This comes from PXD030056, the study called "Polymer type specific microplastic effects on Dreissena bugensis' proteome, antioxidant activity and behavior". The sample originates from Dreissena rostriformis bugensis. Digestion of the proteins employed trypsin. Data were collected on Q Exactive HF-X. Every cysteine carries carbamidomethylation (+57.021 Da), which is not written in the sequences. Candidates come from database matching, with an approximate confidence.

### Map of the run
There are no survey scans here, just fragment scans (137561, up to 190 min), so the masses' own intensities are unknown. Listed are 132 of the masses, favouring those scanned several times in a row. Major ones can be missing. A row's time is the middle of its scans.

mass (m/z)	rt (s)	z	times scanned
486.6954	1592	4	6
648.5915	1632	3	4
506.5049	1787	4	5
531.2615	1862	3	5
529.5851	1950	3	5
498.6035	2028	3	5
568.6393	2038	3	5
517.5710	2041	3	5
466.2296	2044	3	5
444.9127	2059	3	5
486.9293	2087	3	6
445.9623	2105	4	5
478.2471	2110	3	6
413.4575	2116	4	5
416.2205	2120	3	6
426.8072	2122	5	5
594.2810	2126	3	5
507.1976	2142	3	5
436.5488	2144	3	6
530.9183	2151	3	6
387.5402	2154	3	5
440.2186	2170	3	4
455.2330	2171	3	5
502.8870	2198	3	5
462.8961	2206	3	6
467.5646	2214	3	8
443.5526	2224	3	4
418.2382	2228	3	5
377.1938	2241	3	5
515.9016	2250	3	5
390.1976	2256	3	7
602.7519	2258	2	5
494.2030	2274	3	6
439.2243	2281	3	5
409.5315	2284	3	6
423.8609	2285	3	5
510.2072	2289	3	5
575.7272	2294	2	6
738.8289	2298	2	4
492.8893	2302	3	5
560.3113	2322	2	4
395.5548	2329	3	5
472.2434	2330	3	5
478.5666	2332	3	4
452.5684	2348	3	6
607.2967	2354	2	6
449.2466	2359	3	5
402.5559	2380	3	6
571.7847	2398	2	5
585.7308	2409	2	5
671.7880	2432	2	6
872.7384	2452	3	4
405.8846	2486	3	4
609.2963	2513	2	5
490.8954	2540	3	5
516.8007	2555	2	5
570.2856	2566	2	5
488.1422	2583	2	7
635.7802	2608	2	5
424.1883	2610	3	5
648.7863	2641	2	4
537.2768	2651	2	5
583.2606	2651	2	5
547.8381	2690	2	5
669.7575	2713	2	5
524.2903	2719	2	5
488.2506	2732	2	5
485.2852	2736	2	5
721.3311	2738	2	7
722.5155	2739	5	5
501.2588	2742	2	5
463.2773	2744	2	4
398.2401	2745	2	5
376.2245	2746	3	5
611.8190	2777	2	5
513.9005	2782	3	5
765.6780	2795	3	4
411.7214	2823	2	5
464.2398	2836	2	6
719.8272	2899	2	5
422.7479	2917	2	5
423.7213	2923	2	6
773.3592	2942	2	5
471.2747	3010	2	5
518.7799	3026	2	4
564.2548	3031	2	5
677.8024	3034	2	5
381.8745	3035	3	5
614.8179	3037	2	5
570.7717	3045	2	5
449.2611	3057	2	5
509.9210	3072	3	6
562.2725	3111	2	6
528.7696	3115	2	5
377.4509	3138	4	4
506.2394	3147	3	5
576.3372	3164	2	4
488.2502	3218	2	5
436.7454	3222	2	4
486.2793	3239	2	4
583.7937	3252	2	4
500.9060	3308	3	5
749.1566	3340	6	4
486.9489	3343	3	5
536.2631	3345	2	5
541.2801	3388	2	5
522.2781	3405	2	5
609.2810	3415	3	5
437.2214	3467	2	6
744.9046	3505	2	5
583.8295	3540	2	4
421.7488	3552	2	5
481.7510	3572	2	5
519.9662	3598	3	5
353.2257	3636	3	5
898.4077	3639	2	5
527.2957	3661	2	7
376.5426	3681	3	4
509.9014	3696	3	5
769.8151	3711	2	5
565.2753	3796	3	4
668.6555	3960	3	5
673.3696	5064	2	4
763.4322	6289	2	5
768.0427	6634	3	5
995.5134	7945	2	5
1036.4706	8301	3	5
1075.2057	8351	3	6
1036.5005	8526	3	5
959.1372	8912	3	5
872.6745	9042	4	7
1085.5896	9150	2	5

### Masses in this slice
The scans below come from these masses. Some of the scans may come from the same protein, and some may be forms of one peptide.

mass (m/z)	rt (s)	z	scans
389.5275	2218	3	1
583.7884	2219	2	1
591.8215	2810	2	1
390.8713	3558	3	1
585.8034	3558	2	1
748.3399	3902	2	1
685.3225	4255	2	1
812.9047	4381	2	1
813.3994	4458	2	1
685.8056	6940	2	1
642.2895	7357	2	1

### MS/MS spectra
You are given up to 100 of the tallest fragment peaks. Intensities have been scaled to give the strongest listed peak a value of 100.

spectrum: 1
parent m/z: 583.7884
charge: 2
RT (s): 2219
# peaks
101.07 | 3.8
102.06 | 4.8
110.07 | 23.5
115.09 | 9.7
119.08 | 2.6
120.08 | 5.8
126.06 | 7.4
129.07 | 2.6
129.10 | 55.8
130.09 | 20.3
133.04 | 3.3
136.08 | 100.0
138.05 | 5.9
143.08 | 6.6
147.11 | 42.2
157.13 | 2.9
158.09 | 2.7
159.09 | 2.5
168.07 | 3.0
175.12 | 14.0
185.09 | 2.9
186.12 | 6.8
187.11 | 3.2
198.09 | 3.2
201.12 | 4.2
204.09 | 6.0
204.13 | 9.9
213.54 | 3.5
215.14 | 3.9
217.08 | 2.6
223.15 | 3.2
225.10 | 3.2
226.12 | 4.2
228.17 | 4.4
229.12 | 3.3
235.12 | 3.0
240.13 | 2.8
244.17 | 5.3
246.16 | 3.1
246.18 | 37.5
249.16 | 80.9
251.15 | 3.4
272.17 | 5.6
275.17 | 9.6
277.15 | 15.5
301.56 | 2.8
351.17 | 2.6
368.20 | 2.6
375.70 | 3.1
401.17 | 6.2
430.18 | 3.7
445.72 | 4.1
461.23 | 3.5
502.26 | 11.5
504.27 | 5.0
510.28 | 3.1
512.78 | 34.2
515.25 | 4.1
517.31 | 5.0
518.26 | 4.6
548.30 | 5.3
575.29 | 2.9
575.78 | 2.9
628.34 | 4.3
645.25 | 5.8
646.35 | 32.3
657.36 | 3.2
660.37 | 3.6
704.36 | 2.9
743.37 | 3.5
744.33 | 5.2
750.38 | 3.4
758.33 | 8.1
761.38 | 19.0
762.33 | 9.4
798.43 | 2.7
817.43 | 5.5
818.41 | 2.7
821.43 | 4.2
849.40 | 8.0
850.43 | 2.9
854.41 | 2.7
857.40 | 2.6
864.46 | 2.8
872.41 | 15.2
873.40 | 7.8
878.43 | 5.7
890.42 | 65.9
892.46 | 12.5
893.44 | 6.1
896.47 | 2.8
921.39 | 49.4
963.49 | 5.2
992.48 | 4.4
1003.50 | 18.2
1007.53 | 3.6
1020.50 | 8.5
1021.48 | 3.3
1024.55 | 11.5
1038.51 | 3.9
Matches:
1) YLEDERDVK 0.99
Fragment ions: Y immonium (136.08); a2 (249.16); y7 (890.42); y1-18 (129.10); b7 (921.39); y1 (147.11); y2 (246.18); y5 (646.35); y1-17 (130.09); y6 (761.38); y8 (1003.50); b2 (277.15); y7-18 (872.41); y8^2 (502.26); y4 (517.31); E immonium (102.06); y2-18 (228.17); y5-18 (628.34); y7^2 (445.72); y6-18 (743.37)

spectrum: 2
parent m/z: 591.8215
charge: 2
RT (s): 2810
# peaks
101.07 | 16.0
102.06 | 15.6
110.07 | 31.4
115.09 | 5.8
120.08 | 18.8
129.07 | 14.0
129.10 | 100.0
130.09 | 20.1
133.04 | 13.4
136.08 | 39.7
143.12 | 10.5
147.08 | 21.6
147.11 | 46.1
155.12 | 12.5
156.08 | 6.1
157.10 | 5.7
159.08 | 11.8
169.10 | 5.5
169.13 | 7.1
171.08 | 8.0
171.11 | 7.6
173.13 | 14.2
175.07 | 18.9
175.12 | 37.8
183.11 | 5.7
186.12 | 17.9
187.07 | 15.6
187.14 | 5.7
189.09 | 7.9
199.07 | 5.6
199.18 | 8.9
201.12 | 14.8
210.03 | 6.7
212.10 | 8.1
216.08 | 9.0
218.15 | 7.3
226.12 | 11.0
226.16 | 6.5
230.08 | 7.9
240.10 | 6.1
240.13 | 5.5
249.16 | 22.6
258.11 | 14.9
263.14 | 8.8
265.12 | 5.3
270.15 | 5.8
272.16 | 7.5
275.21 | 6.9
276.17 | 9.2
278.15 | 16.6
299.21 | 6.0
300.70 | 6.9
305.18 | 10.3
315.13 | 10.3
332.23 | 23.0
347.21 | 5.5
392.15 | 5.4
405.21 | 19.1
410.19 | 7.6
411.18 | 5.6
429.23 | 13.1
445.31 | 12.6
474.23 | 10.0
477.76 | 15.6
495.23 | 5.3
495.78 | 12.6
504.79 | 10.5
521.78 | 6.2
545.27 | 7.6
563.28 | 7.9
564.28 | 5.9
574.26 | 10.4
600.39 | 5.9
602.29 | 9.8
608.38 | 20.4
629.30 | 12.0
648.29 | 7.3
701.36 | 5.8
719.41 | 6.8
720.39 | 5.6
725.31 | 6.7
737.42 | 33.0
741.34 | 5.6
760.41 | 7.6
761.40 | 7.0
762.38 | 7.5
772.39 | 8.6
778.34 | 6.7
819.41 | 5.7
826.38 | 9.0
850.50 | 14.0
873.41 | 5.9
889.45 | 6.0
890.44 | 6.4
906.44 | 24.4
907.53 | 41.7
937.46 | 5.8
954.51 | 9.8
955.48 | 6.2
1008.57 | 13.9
Matches:
1) SSTGLEYIGKK 0.99
Fragment ions: y1-18 (129.10); y1 (147.11); y8 (907.53); Y immonium (136.08); y6 (737.42); y3 (332.23); a2 (147.08); y5 (608.38); y1-17 (130.09); b2 (175.07); E immonium (102.06); b3-18 (258.11); y7 (850.50); y9 (1008.57); y9-18^2 (495.78); y4 (445.31); y9^2 (504.79); b4-18 (315.13); y2 (275.21); y6-18 (719.41); internal IGK (299.21); y6-17 (720.39)

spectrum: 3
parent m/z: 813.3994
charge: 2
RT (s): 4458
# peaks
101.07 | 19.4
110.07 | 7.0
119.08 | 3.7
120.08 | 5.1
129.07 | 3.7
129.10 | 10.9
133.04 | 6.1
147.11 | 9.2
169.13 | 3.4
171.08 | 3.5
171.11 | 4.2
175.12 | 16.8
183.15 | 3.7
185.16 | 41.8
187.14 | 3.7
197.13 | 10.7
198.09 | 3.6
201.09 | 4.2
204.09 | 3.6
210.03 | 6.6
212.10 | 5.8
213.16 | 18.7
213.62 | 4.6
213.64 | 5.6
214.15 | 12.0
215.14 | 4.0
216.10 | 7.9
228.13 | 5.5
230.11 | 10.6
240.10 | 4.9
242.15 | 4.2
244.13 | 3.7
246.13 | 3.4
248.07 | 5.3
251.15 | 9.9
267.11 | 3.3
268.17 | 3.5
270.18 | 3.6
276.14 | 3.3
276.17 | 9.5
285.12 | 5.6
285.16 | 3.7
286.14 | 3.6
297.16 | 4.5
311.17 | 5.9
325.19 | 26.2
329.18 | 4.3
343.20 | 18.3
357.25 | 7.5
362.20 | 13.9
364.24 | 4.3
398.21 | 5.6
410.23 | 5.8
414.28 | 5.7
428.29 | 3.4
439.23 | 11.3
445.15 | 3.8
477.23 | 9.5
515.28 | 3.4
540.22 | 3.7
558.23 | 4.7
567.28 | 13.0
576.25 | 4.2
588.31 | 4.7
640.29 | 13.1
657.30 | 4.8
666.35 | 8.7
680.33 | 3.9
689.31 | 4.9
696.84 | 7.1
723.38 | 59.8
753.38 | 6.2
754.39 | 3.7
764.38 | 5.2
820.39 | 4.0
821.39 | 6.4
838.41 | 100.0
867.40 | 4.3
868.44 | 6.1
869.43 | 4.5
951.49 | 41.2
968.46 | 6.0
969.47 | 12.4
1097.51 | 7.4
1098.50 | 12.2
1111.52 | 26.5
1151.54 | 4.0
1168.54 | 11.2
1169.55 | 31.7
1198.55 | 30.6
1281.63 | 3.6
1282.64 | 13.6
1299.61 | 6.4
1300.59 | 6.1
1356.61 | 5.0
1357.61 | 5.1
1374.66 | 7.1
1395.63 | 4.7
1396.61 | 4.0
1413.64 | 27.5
Matches:
1) VLGGTSCIN(deam)GVQYTR 0.99
Fragment ions: y7 (838.41); y6 (723.38); a2 (185.16); y8 (951.49); b12-18 (1169.55); y10 (1198.55); y13 (1413.64); y9 (1111.52); Q immonium (101.07); b2 (213.16); y1 (175.12); y4 (567.28); y3 (439.23); y2 (276.17); y5 (666.35); internal GGT (216.10); y7-17 (821.39); y11 (1299.61); C(cam) immonium (133.04); internal VQ (228.13); internal SC (248.07); y12 13C (1357.61); y12 (1356.61); b7-18 (657.30); y13-18 (1395.63); internal LGGT (329.18); internal LG (171.11); y13-17 (1396.61); y7-18 (820.39); internal GVQ (285.16); internal GGT-18 (198.09); b3 (270.18); internal IN(deam)G (286.14); b6 (515.28)

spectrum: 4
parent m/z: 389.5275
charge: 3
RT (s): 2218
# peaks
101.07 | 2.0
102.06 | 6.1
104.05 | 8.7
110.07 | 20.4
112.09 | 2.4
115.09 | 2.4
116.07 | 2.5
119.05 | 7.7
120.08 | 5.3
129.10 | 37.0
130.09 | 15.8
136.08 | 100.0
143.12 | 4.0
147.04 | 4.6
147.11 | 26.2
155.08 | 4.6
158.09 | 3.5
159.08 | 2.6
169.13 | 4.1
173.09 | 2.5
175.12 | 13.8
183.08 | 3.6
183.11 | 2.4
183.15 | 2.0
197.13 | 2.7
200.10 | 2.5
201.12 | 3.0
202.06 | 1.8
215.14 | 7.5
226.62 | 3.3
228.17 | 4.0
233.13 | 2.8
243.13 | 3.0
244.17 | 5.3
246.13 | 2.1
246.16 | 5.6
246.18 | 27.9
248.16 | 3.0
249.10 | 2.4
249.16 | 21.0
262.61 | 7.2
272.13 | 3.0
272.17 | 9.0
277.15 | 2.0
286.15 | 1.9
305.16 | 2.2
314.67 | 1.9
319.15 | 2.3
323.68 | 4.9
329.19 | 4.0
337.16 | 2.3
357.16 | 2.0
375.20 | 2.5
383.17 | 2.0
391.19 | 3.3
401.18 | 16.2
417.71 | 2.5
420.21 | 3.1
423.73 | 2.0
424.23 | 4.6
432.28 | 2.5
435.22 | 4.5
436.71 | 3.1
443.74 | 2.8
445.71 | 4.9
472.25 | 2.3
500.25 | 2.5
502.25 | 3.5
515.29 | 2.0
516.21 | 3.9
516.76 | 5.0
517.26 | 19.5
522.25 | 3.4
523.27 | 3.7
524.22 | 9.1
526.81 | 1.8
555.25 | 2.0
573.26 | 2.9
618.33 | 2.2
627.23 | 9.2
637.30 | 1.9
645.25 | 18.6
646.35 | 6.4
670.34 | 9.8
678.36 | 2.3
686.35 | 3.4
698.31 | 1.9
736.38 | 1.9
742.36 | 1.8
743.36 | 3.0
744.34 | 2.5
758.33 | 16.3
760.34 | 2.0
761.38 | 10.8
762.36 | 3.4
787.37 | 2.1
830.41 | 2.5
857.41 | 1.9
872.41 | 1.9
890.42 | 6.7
The same neutral mass as scan 1, in a different charge state and at about the same time. Recurring here: scan 1's b2, y1, y2, y5, y6, y7, y7^2 and y8^2.
Matches:
1) YLEDERDVK 0.99
Fragment ions: Y immonium (136.08); y1-18 (129.10); y2 (246.18); y1 (147.11); a2 (249.16); internal DER (401.18); y1-17 (130.09); y6 (761.38); y7 (890.42); y5 (646.35); E immonium (102.06); y5^2 (323.68); y7^2 (445.71); y2-18 (228.17); internal DERD (516.21); y8^2 (502.25); y7-18^2 (436.71); y6-18 (743.36); internal ERDV (500.25); R-17 immonium (112.09); b2 (277.15); internal DER-18 (383.17); y5-18^2 (314.67); y7-18 (872.41)

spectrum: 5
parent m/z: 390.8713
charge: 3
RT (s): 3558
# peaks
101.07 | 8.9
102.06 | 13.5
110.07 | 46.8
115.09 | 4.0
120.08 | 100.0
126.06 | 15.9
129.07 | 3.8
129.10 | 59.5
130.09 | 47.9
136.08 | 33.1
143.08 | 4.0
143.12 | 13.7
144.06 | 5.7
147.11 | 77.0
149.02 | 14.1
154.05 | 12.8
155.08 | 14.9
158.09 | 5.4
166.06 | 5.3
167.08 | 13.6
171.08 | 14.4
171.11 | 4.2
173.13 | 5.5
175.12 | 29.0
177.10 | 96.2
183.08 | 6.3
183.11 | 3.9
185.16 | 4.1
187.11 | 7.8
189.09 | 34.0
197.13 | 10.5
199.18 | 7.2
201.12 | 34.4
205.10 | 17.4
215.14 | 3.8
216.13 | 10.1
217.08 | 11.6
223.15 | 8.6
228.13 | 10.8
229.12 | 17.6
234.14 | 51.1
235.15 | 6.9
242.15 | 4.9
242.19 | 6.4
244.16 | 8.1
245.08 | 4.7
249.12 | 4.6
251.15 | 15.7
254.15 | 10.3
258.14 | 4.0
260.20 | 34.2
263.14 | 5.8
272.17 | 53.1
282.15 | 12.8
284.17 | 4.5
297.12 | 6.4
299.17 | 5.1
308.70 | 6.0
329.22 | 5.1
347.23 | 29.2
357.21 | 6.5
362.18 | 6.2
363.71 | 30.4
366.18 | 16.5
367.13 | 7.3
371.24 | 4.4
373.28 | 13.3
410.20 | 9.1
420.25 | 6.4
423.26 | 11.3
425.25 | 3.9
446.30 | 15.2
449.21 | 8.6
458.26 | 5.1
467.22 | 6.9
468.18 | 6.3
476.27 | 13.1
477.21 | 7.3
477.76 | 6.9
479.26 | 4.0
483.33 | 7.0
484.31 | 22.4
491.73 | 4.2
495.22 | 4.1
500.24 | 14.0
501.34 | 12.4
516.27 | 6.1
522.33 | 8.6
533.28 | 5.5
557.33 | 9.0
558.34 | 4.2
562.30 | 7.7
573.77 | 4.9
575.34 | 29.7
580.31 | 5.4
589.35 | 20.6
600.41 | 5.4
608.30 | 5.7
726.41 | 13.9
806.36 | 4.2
Matches:
1) SEDIHIESLK 0.99
Fragment ions: y1 (147.11); y1-18 (129.10); y1-17 (130.09); H immonium (110.07); y2 (260.20); a2 (189.09); y6^2 (363.71); y3 (347.23); y5 (589.35); internal DIH (366.18); y6 (726.41); E immonium (102.06); y4 (476.27); b2 (217.08); y8^2 (477.76); internal HIES (467.22); y2-18 (242.19); y7^2 (420.25); y9-18^2 (533.28); y4-18 (458.26); y3-18 (329.22); b7-18 (806.36); internal EDIH (495.22); internal DIHI (479.26)

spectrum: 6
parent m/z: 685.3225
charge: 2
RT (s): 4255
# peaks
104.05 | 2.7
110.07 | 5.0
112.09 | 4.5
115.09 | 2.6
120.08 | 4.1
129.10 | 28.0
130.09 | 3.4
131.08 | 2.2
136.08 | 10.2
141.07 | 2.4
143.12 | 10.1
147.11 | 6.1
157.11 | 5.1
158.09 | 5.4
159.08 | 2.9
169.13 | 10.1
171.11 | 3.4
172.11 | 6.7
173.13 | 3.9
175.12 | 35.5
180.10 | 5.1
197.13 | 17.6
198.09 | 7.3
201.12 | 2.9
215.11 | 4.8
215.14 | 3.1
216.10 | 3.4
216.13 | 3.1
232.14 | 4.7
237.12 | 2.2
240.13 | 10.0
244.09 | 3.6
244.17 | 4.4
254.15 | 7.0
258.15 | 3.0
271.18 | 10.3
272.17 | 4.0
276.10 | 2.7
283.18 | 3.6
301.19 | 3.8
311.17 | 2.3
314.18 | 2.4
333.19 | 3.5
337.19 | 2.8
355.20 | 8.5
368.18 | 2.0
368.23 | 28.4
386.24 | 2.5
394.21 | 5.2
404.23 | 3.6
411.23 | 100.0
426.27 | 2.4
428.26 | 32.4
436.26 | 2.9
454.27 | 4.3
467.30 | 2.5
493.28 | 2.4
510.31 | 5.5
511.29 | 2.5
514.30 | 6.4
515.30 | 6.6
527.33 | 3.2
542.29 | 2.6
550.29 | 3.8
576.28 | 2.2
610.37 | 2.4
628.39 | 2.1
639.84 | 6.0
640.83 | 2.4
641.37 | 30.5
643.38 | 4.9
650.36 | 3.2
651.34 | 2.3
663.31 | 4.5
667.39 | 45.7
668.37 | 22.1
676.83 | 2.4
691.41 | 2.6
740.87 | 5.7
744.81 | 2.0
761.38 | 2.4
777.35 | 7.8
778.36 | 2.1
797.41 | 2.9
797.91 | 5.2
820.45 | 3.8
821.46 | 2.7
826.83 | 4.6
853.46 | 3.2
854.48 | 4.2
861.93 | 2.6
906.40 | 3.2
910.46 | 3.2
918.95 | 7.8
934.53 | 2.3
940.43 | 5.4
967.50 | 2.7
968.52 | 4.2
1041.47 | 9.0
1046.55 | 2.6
Matches:
1) GTGITYNSGDAWK 0.90
Fragment ions: y1-18 (129.10); Y immonium (136.08); y9 (1041.47); y7 (777.35); b3-18 (198.09); y1 (147.11); y8 (940.43); y6 (663.31); y3 (404.23); y2 (333.19); y1-17 (130.09); b3 (216.10); b2 (159.08); b2-18 (141.07); b4-18 (311.17); a2 (131.08); y5 (576.28)

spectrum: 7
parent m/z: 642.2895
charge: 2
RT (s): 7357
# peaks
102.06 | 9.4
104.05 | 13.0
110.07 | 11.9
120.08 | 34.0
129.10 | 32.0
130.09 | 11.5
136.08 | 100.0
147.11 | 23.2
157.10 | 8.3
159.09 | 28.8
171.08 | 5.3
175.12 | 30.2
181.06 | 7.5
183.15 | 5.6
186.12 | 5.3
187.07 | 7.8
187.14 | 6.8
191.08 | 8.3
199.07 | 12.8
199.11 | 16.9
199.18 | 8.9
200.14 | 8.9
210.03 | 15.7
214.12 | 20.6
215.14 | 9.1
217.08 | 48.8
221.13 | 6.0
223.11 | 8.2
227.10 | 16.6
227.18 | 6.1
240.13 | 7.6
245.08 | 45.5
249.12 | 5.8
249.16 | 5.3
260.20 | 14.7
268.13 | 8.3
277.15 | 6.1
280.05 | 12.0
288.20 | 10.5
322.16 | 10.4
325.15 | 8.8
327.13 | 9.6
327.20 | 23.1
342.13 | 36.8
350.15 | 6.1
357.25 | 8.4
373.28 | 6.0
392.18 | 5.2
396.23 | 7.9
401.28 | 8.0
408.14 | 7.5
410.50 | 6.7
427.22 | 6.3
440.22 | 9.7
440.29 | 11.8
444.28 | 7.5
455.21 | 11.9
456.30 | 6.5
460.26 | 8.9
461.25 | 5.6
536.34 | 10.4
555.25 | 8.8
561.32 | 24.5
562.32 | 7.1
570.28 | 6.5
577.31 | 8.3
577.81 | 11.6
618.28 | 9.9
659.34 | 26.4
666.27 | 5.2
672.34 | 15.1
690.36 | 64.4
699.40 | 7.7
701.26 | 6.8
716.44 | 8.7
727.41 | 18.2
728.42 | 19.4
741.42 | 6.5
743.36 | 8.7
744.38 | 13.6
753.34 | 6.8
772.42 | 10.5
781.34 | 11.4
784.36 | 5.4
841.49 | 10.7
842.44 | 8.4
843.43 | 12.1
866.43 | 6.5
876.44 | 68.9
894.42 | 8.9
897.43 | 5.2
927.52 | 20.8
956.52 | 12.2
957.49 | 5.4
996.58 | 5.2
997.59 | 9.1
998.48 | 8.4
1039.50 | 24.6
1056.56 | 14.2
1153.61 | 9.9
Matches:
1) DEYWECLIR 0.99
Fragment ions: Y immonium (136.08); y6 (876.44); y5 (690.36); a2 (217.08); b2 (245.08); y1 (175.12); W immonium (159.09); y7 (1039.50); y4 (561.32); y2 (288.20); E immonium (102.06); y3 (401.28); b3 (408.14)

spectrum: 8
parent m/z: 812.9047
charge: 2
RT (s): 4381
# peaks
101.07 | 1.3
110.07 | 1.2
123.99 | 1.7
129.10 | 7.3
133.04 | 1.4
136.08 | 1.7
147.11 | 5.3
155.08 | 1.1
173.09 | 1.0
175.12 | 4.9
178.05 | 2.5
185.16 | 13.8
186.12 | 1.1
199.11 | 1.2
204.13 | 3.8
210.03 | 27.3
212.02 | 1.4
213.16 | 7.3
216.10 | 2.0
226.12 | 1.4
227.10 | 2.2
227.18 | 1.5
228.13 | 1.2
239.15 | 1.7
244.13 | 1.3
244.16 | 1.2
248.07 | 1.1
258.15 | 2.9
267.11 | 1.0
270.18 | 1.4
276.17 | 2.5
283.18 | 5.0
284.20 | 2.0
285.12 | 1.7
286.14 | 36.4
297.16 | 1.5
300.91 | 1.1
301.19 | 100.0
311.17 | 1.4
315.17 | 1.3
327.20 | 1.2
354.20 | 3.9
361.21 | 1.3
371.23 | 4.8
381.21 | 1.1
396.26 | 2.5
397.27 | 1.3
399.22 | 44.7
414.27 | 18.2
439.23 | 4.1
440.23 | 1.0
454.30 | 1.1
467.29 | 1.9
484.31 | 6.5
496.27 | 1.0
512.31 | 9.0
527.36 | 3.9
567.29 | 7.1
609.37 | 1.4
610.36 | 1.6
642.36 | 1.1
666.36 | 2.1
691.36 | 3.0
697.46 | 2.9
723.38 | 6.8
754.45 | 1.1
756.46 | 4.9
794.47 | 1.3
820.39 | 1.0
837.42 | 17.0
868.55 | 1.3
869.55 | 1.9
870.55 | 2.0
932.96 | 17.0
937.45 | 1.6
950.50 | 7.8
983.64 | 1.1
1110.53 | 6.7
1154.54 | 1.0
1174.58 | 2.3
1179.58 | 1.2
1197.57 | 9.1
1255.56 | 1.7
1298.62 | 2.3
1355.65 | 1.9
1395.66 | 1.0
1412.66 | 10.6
Relative to scan 3, this peptide measures about 0.99 Da lighter. The peaks in common include scan 3's b2, b3, y1, y2, y3, y4, y5 and y6. Moved by the same mass: that scan's y7 to 837.42, y8 to 950.50, y9 to 1110.53, y10 to 1197.57, y11 to 1298.62.
Matches:
1) VLGGTSCINGVQYTR 0.99
Fragment ions: y7 (837.42); a2 (185.16); y13 (1412.66); y10 (1197.57); y8 (950.50); b2 (213.16); y4 (567.29); y6 (723.38); y9 (1110.53); y1 (175.12); y3 (439.23); y2 (276.17); y11 (1298.62); y5 (666.36); internal GGT (216.10); Y immonium (136.08); C(cam) immonium (133.04); b3 (270.18); Q immonium (101.07); internal LGG (228.13); b4 (327.20); y7-17 (820.39)

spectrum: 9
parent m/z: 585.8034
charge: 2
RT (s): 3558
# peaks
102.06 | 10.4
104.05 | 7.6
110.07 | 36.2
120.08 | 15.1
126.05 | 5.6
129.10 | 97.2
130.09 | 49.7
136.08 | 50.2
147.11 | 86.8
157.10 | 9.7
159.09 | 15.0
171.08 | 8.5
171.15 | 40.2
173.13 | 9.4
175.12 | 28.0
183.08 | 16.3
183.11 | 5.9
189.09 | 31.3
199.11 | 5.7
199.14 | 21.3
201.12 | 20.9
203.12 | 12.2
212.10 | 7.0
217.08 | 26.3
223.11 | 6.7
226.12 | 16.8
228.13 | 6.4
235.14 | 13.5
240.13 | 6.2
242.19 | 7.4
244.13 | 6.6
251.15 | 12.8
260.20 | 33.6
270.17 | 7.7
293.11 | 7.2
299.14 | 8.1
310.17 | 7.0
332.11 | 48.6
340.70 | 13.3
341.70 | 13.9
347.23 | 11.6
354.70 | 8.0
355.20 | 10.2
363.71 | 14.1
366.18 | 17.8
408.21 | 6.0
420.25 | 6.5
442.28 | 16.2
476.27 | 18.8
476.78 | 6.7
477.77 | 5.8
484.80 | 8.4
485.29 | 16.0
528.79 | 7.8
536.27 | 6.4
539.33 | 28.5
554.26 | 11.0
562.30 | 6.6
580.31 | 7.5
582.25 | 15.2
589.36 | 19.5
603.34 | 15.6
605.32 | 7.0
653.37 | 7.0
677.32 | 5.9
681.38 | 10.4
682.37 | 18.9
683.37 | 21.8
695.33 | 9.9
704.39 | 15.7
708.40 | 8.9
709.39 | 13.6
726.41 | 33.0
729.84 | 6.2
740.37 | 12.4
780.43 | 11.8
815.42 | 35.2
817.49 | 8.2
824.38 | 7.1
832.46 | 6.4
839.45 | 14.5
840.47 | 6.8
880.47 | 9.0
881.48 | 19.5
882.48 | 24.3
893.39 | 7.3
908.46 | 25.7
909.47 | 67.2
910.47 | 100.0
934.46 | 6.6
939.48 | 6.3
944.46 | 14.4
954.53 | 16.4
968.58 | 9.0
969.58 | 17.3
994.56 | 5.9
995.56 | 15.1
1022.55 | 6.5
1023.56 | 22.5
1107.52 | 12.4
Same neutral mass as scan 5, at another charge and at about the same time. Shared peaks include that scan's y2, y3, y4, y5, y6, y6^2, y7^2 and y8^2.
Matches:
1) SEDIHIESLK 0.99
Fragment ions: y1-18 (129.10); y1 (147.11); y1-17 (130.09); b3 (332.11); H immonium (110.07); y2 (260.20); y6 (726.41); a2 (189.09); b2 (217.08); y5 (589.36); y4 (476.27); internal DIH (366.18); y8 (954.53); b5 (582.25); y6^2 (363.71); y6-17 (709.39); y3 (347.23); a5 (554.26); E immonium (102.06); y6-17^2 (355.20); b6 (695.33); y2-18 (242.19); b7 (824.38); y7^2 (420.25); b6-18 (677.32); y8^2 (477.77)

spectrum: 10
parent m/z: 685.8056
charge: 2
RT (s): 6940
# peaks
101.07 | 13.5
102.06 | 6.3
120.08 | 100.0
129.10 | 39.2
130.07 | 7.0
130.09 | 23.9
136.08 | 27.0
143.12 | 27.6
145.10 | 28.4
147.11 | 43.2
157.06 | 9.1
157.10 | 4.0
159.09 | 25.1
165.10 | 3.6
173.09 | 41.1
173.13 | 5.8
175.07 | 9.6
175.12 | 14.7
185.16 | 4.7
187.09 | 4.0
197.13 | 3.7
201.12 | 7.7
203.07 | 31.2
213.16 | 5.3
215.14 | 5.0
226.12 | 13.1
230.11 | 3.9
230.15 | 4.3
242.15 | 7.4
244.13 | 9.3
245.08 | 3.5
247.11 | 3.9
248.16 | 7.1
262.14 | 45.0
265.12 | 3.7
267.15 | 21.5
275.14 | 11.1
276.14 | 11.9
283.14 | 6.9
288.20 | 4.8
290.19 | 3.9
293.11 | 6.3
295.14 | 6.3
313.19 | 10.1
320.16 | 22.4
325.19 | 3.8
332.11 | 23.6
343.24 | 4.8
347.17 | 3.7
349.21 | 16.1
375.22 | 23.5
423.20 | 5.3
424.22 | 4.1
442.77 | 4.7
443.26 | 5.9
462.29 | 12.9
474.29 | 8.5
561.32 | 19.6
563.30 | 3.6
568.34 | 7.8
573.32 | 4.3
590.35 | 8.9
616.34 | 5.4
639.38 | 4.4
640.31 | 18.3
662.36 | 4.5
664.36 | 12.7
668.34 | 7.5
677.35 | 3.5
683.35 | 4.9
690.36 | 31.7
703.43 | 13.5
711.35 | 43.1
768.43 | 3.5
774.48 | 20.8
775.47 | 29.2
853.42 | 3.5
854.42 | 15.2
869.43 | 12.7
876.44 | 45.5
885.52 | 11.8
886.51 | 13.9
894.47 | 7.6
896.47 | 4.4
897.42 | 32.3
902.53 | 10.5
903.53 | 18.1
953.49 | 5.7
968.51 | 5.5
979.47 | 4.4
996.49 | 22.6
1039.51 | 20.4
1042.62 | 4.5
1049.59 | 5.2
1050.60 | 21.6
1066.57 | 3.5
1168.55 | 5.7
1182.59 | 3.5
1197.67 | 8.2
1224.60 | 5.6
Against scan 7, the neutral mass is about 87.03 Da heavier. Shared peaks include that scan's y1, y2, y4, y5, y6 and y7. Moved by the same mass: scan 7's b2 to 332.11 (b3 here).
Matches:
1) SDEYWECLIR 0.99
Fragment ions: y6 (876.44); y5 (690.36); b2 (203.07); Y immonium (136.08); W immonium (159.09); b3 (332.11); y7 (1039.51); y4 (561.32); y1 (175.12); a2 (175.07); E immonium (102.06); y8 (1168.55); y2 (288.20)
Another precursor seems to contribute: TAFFQALQITTK [z=2] - y1 (147.11); b2 (173.09); y2 (248.16); b3 (320.16); y3 (349.21); y4 (462.29); y5 (590.35); y6 (703.43); y7 (774.48); y8 (902.53)

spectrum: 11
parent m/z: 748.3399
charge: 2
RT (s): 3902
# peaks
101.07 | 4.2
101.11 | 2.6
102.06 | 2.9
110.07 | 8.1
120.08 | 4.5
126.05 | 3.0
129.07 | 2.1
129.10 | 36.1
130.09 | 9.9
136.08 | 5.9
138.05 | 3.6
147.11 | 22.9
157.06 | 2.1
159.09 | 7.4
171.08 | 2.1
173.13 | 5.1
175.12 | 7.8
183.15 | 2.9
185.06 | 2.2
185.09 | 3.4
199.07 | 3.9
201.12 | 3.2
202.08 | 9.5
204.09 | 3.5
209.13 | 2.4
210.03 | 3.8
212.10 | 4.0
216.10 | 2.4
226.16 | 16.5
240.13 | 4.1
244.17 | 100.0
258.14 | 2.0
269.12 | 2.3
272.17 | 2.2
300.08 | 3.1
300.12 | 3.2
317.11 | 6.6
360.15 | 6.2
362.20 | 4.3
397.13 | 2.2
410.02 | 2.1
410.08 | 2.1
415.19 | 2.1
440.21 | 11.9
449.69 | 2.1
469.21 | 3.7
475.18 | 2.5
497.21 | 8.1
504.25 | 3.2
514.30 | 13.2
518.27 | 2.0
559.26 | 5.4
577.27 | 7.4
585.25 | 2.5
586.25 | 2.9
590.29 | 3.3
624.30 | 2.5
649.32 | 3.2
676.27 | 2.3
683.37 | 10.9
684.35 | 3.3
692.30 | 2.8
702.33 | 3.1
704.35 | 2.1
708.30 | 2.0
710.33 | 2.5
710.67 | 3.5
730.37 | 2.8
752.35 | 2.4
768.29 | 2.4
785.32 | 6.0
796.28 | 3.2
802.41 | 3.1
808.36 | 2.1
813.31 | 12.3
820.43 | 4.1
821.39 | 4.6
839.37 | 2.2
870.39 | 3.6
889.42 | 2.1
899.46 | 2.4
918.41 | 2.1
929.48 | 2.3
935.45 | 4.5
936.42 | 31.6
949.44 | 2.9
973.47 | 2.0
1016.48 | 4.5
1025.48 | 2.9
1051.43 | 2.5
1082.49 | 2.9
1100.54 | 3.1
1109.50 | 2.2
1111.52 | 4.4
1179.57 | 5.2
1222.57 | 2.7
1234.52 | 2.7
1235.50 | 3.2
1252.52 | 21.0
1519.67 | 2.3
Matches:
1) SNDPFDHPNIDPK 0.99
Fragment ions: y2 (244.17); y1-18 (129.10); y1 (147.11); b11 (1252.52); y2-18 (226.16); b7 (813.31); internal PNID (440.21); y6 (683.37); y1-17 (130.09); b2 (202.08); H immonium (110.07); internal PFDH (497.21); b3 (317.11); internal DPF (360.15); a7 (785.32); y10 (1179.57); y8 (935.45); F immonium (120.08); y7 (820.43); internal PN (212.10); y10^2 (590.29); b7-17 (796.28); b11-17 (1235.50); b3-17 (300.08); b11-18 (1234.52); K immonium (101.11); internal DPFD (475.18); b2-17 (185.06); b4-17 (397.13)

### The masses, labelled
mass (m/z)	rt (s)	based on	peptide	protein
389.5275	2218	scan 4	YLEDERDVK	Glucose-methanol-choline oxidoreductase N-terminal domain-containing protein (A0A9D4BAI2)
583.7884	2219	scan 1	YLEDERDVK	Glucose-methanol-choline oxidoreductase N-terminal domain-containing protein (A0A9D4BAI2)
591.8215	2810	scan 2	SSTGLEYIGKK	Glucose-methanol-choline oxidoreductase N-terminal domain-containing protein (A0A9D4BAI2)
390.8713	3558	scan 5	SEDIHIESLK	Glucose-methanol-choline oxidoreductase N-terminal domain-containing protein (A0A9D4BAI2)
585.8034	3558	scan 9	SEDIHIESLK	Glucose-methanol-choline oxidoreductase N-terminal domain-containing protein (A0A9D4BAI2)
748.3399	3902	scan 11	SNDPFDHPNIDPK	Glucose-methanol-choline oxidoreductase N-terminal domain-containing protein (A0A9D4BAI2)
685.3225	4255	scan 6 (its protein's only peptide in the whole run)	GTGITYNSGDAWK	Cytochrome P450 (A0A9D4NIB1) (rests on one peptide)
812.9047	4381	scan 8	VLGGTSCINGVQYTR	Glucose-methanol-choline oxidoreductase N-terminal domain-containing protein (A0A9D4BAI2)
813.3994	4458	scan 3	VLGGTSCIN(deam)GVQYTR	Glucose-methanol-choline oxidoreductase N-terminal domain-containing protein (A0A9D4BAI2)
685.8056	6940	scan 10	SDEYWECLIR	Glucose-methanol-choline oxidoreductase N-terminal domain-containing protein (A0A9D4BAI2)
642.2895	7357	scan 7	DEYWECLIR	Glucose-methanol-choline oxidoreductase N-terminal domain-containing protein (A0A9D4BAI2)

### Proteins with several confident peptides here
- Scans 1, 2, 3, 4, 5, 7, 8, 9, 10 and 11: 7 peptides of Glucose-methanol-choline oxidoreductase N-terminal domain-containing protein (DPMN_082833, A0A9D4BAI2, Dreissena polymorpha). These scans cover residues 121-135, 164-173, 233-243, 447-468 and 508-517 of its 598 residues.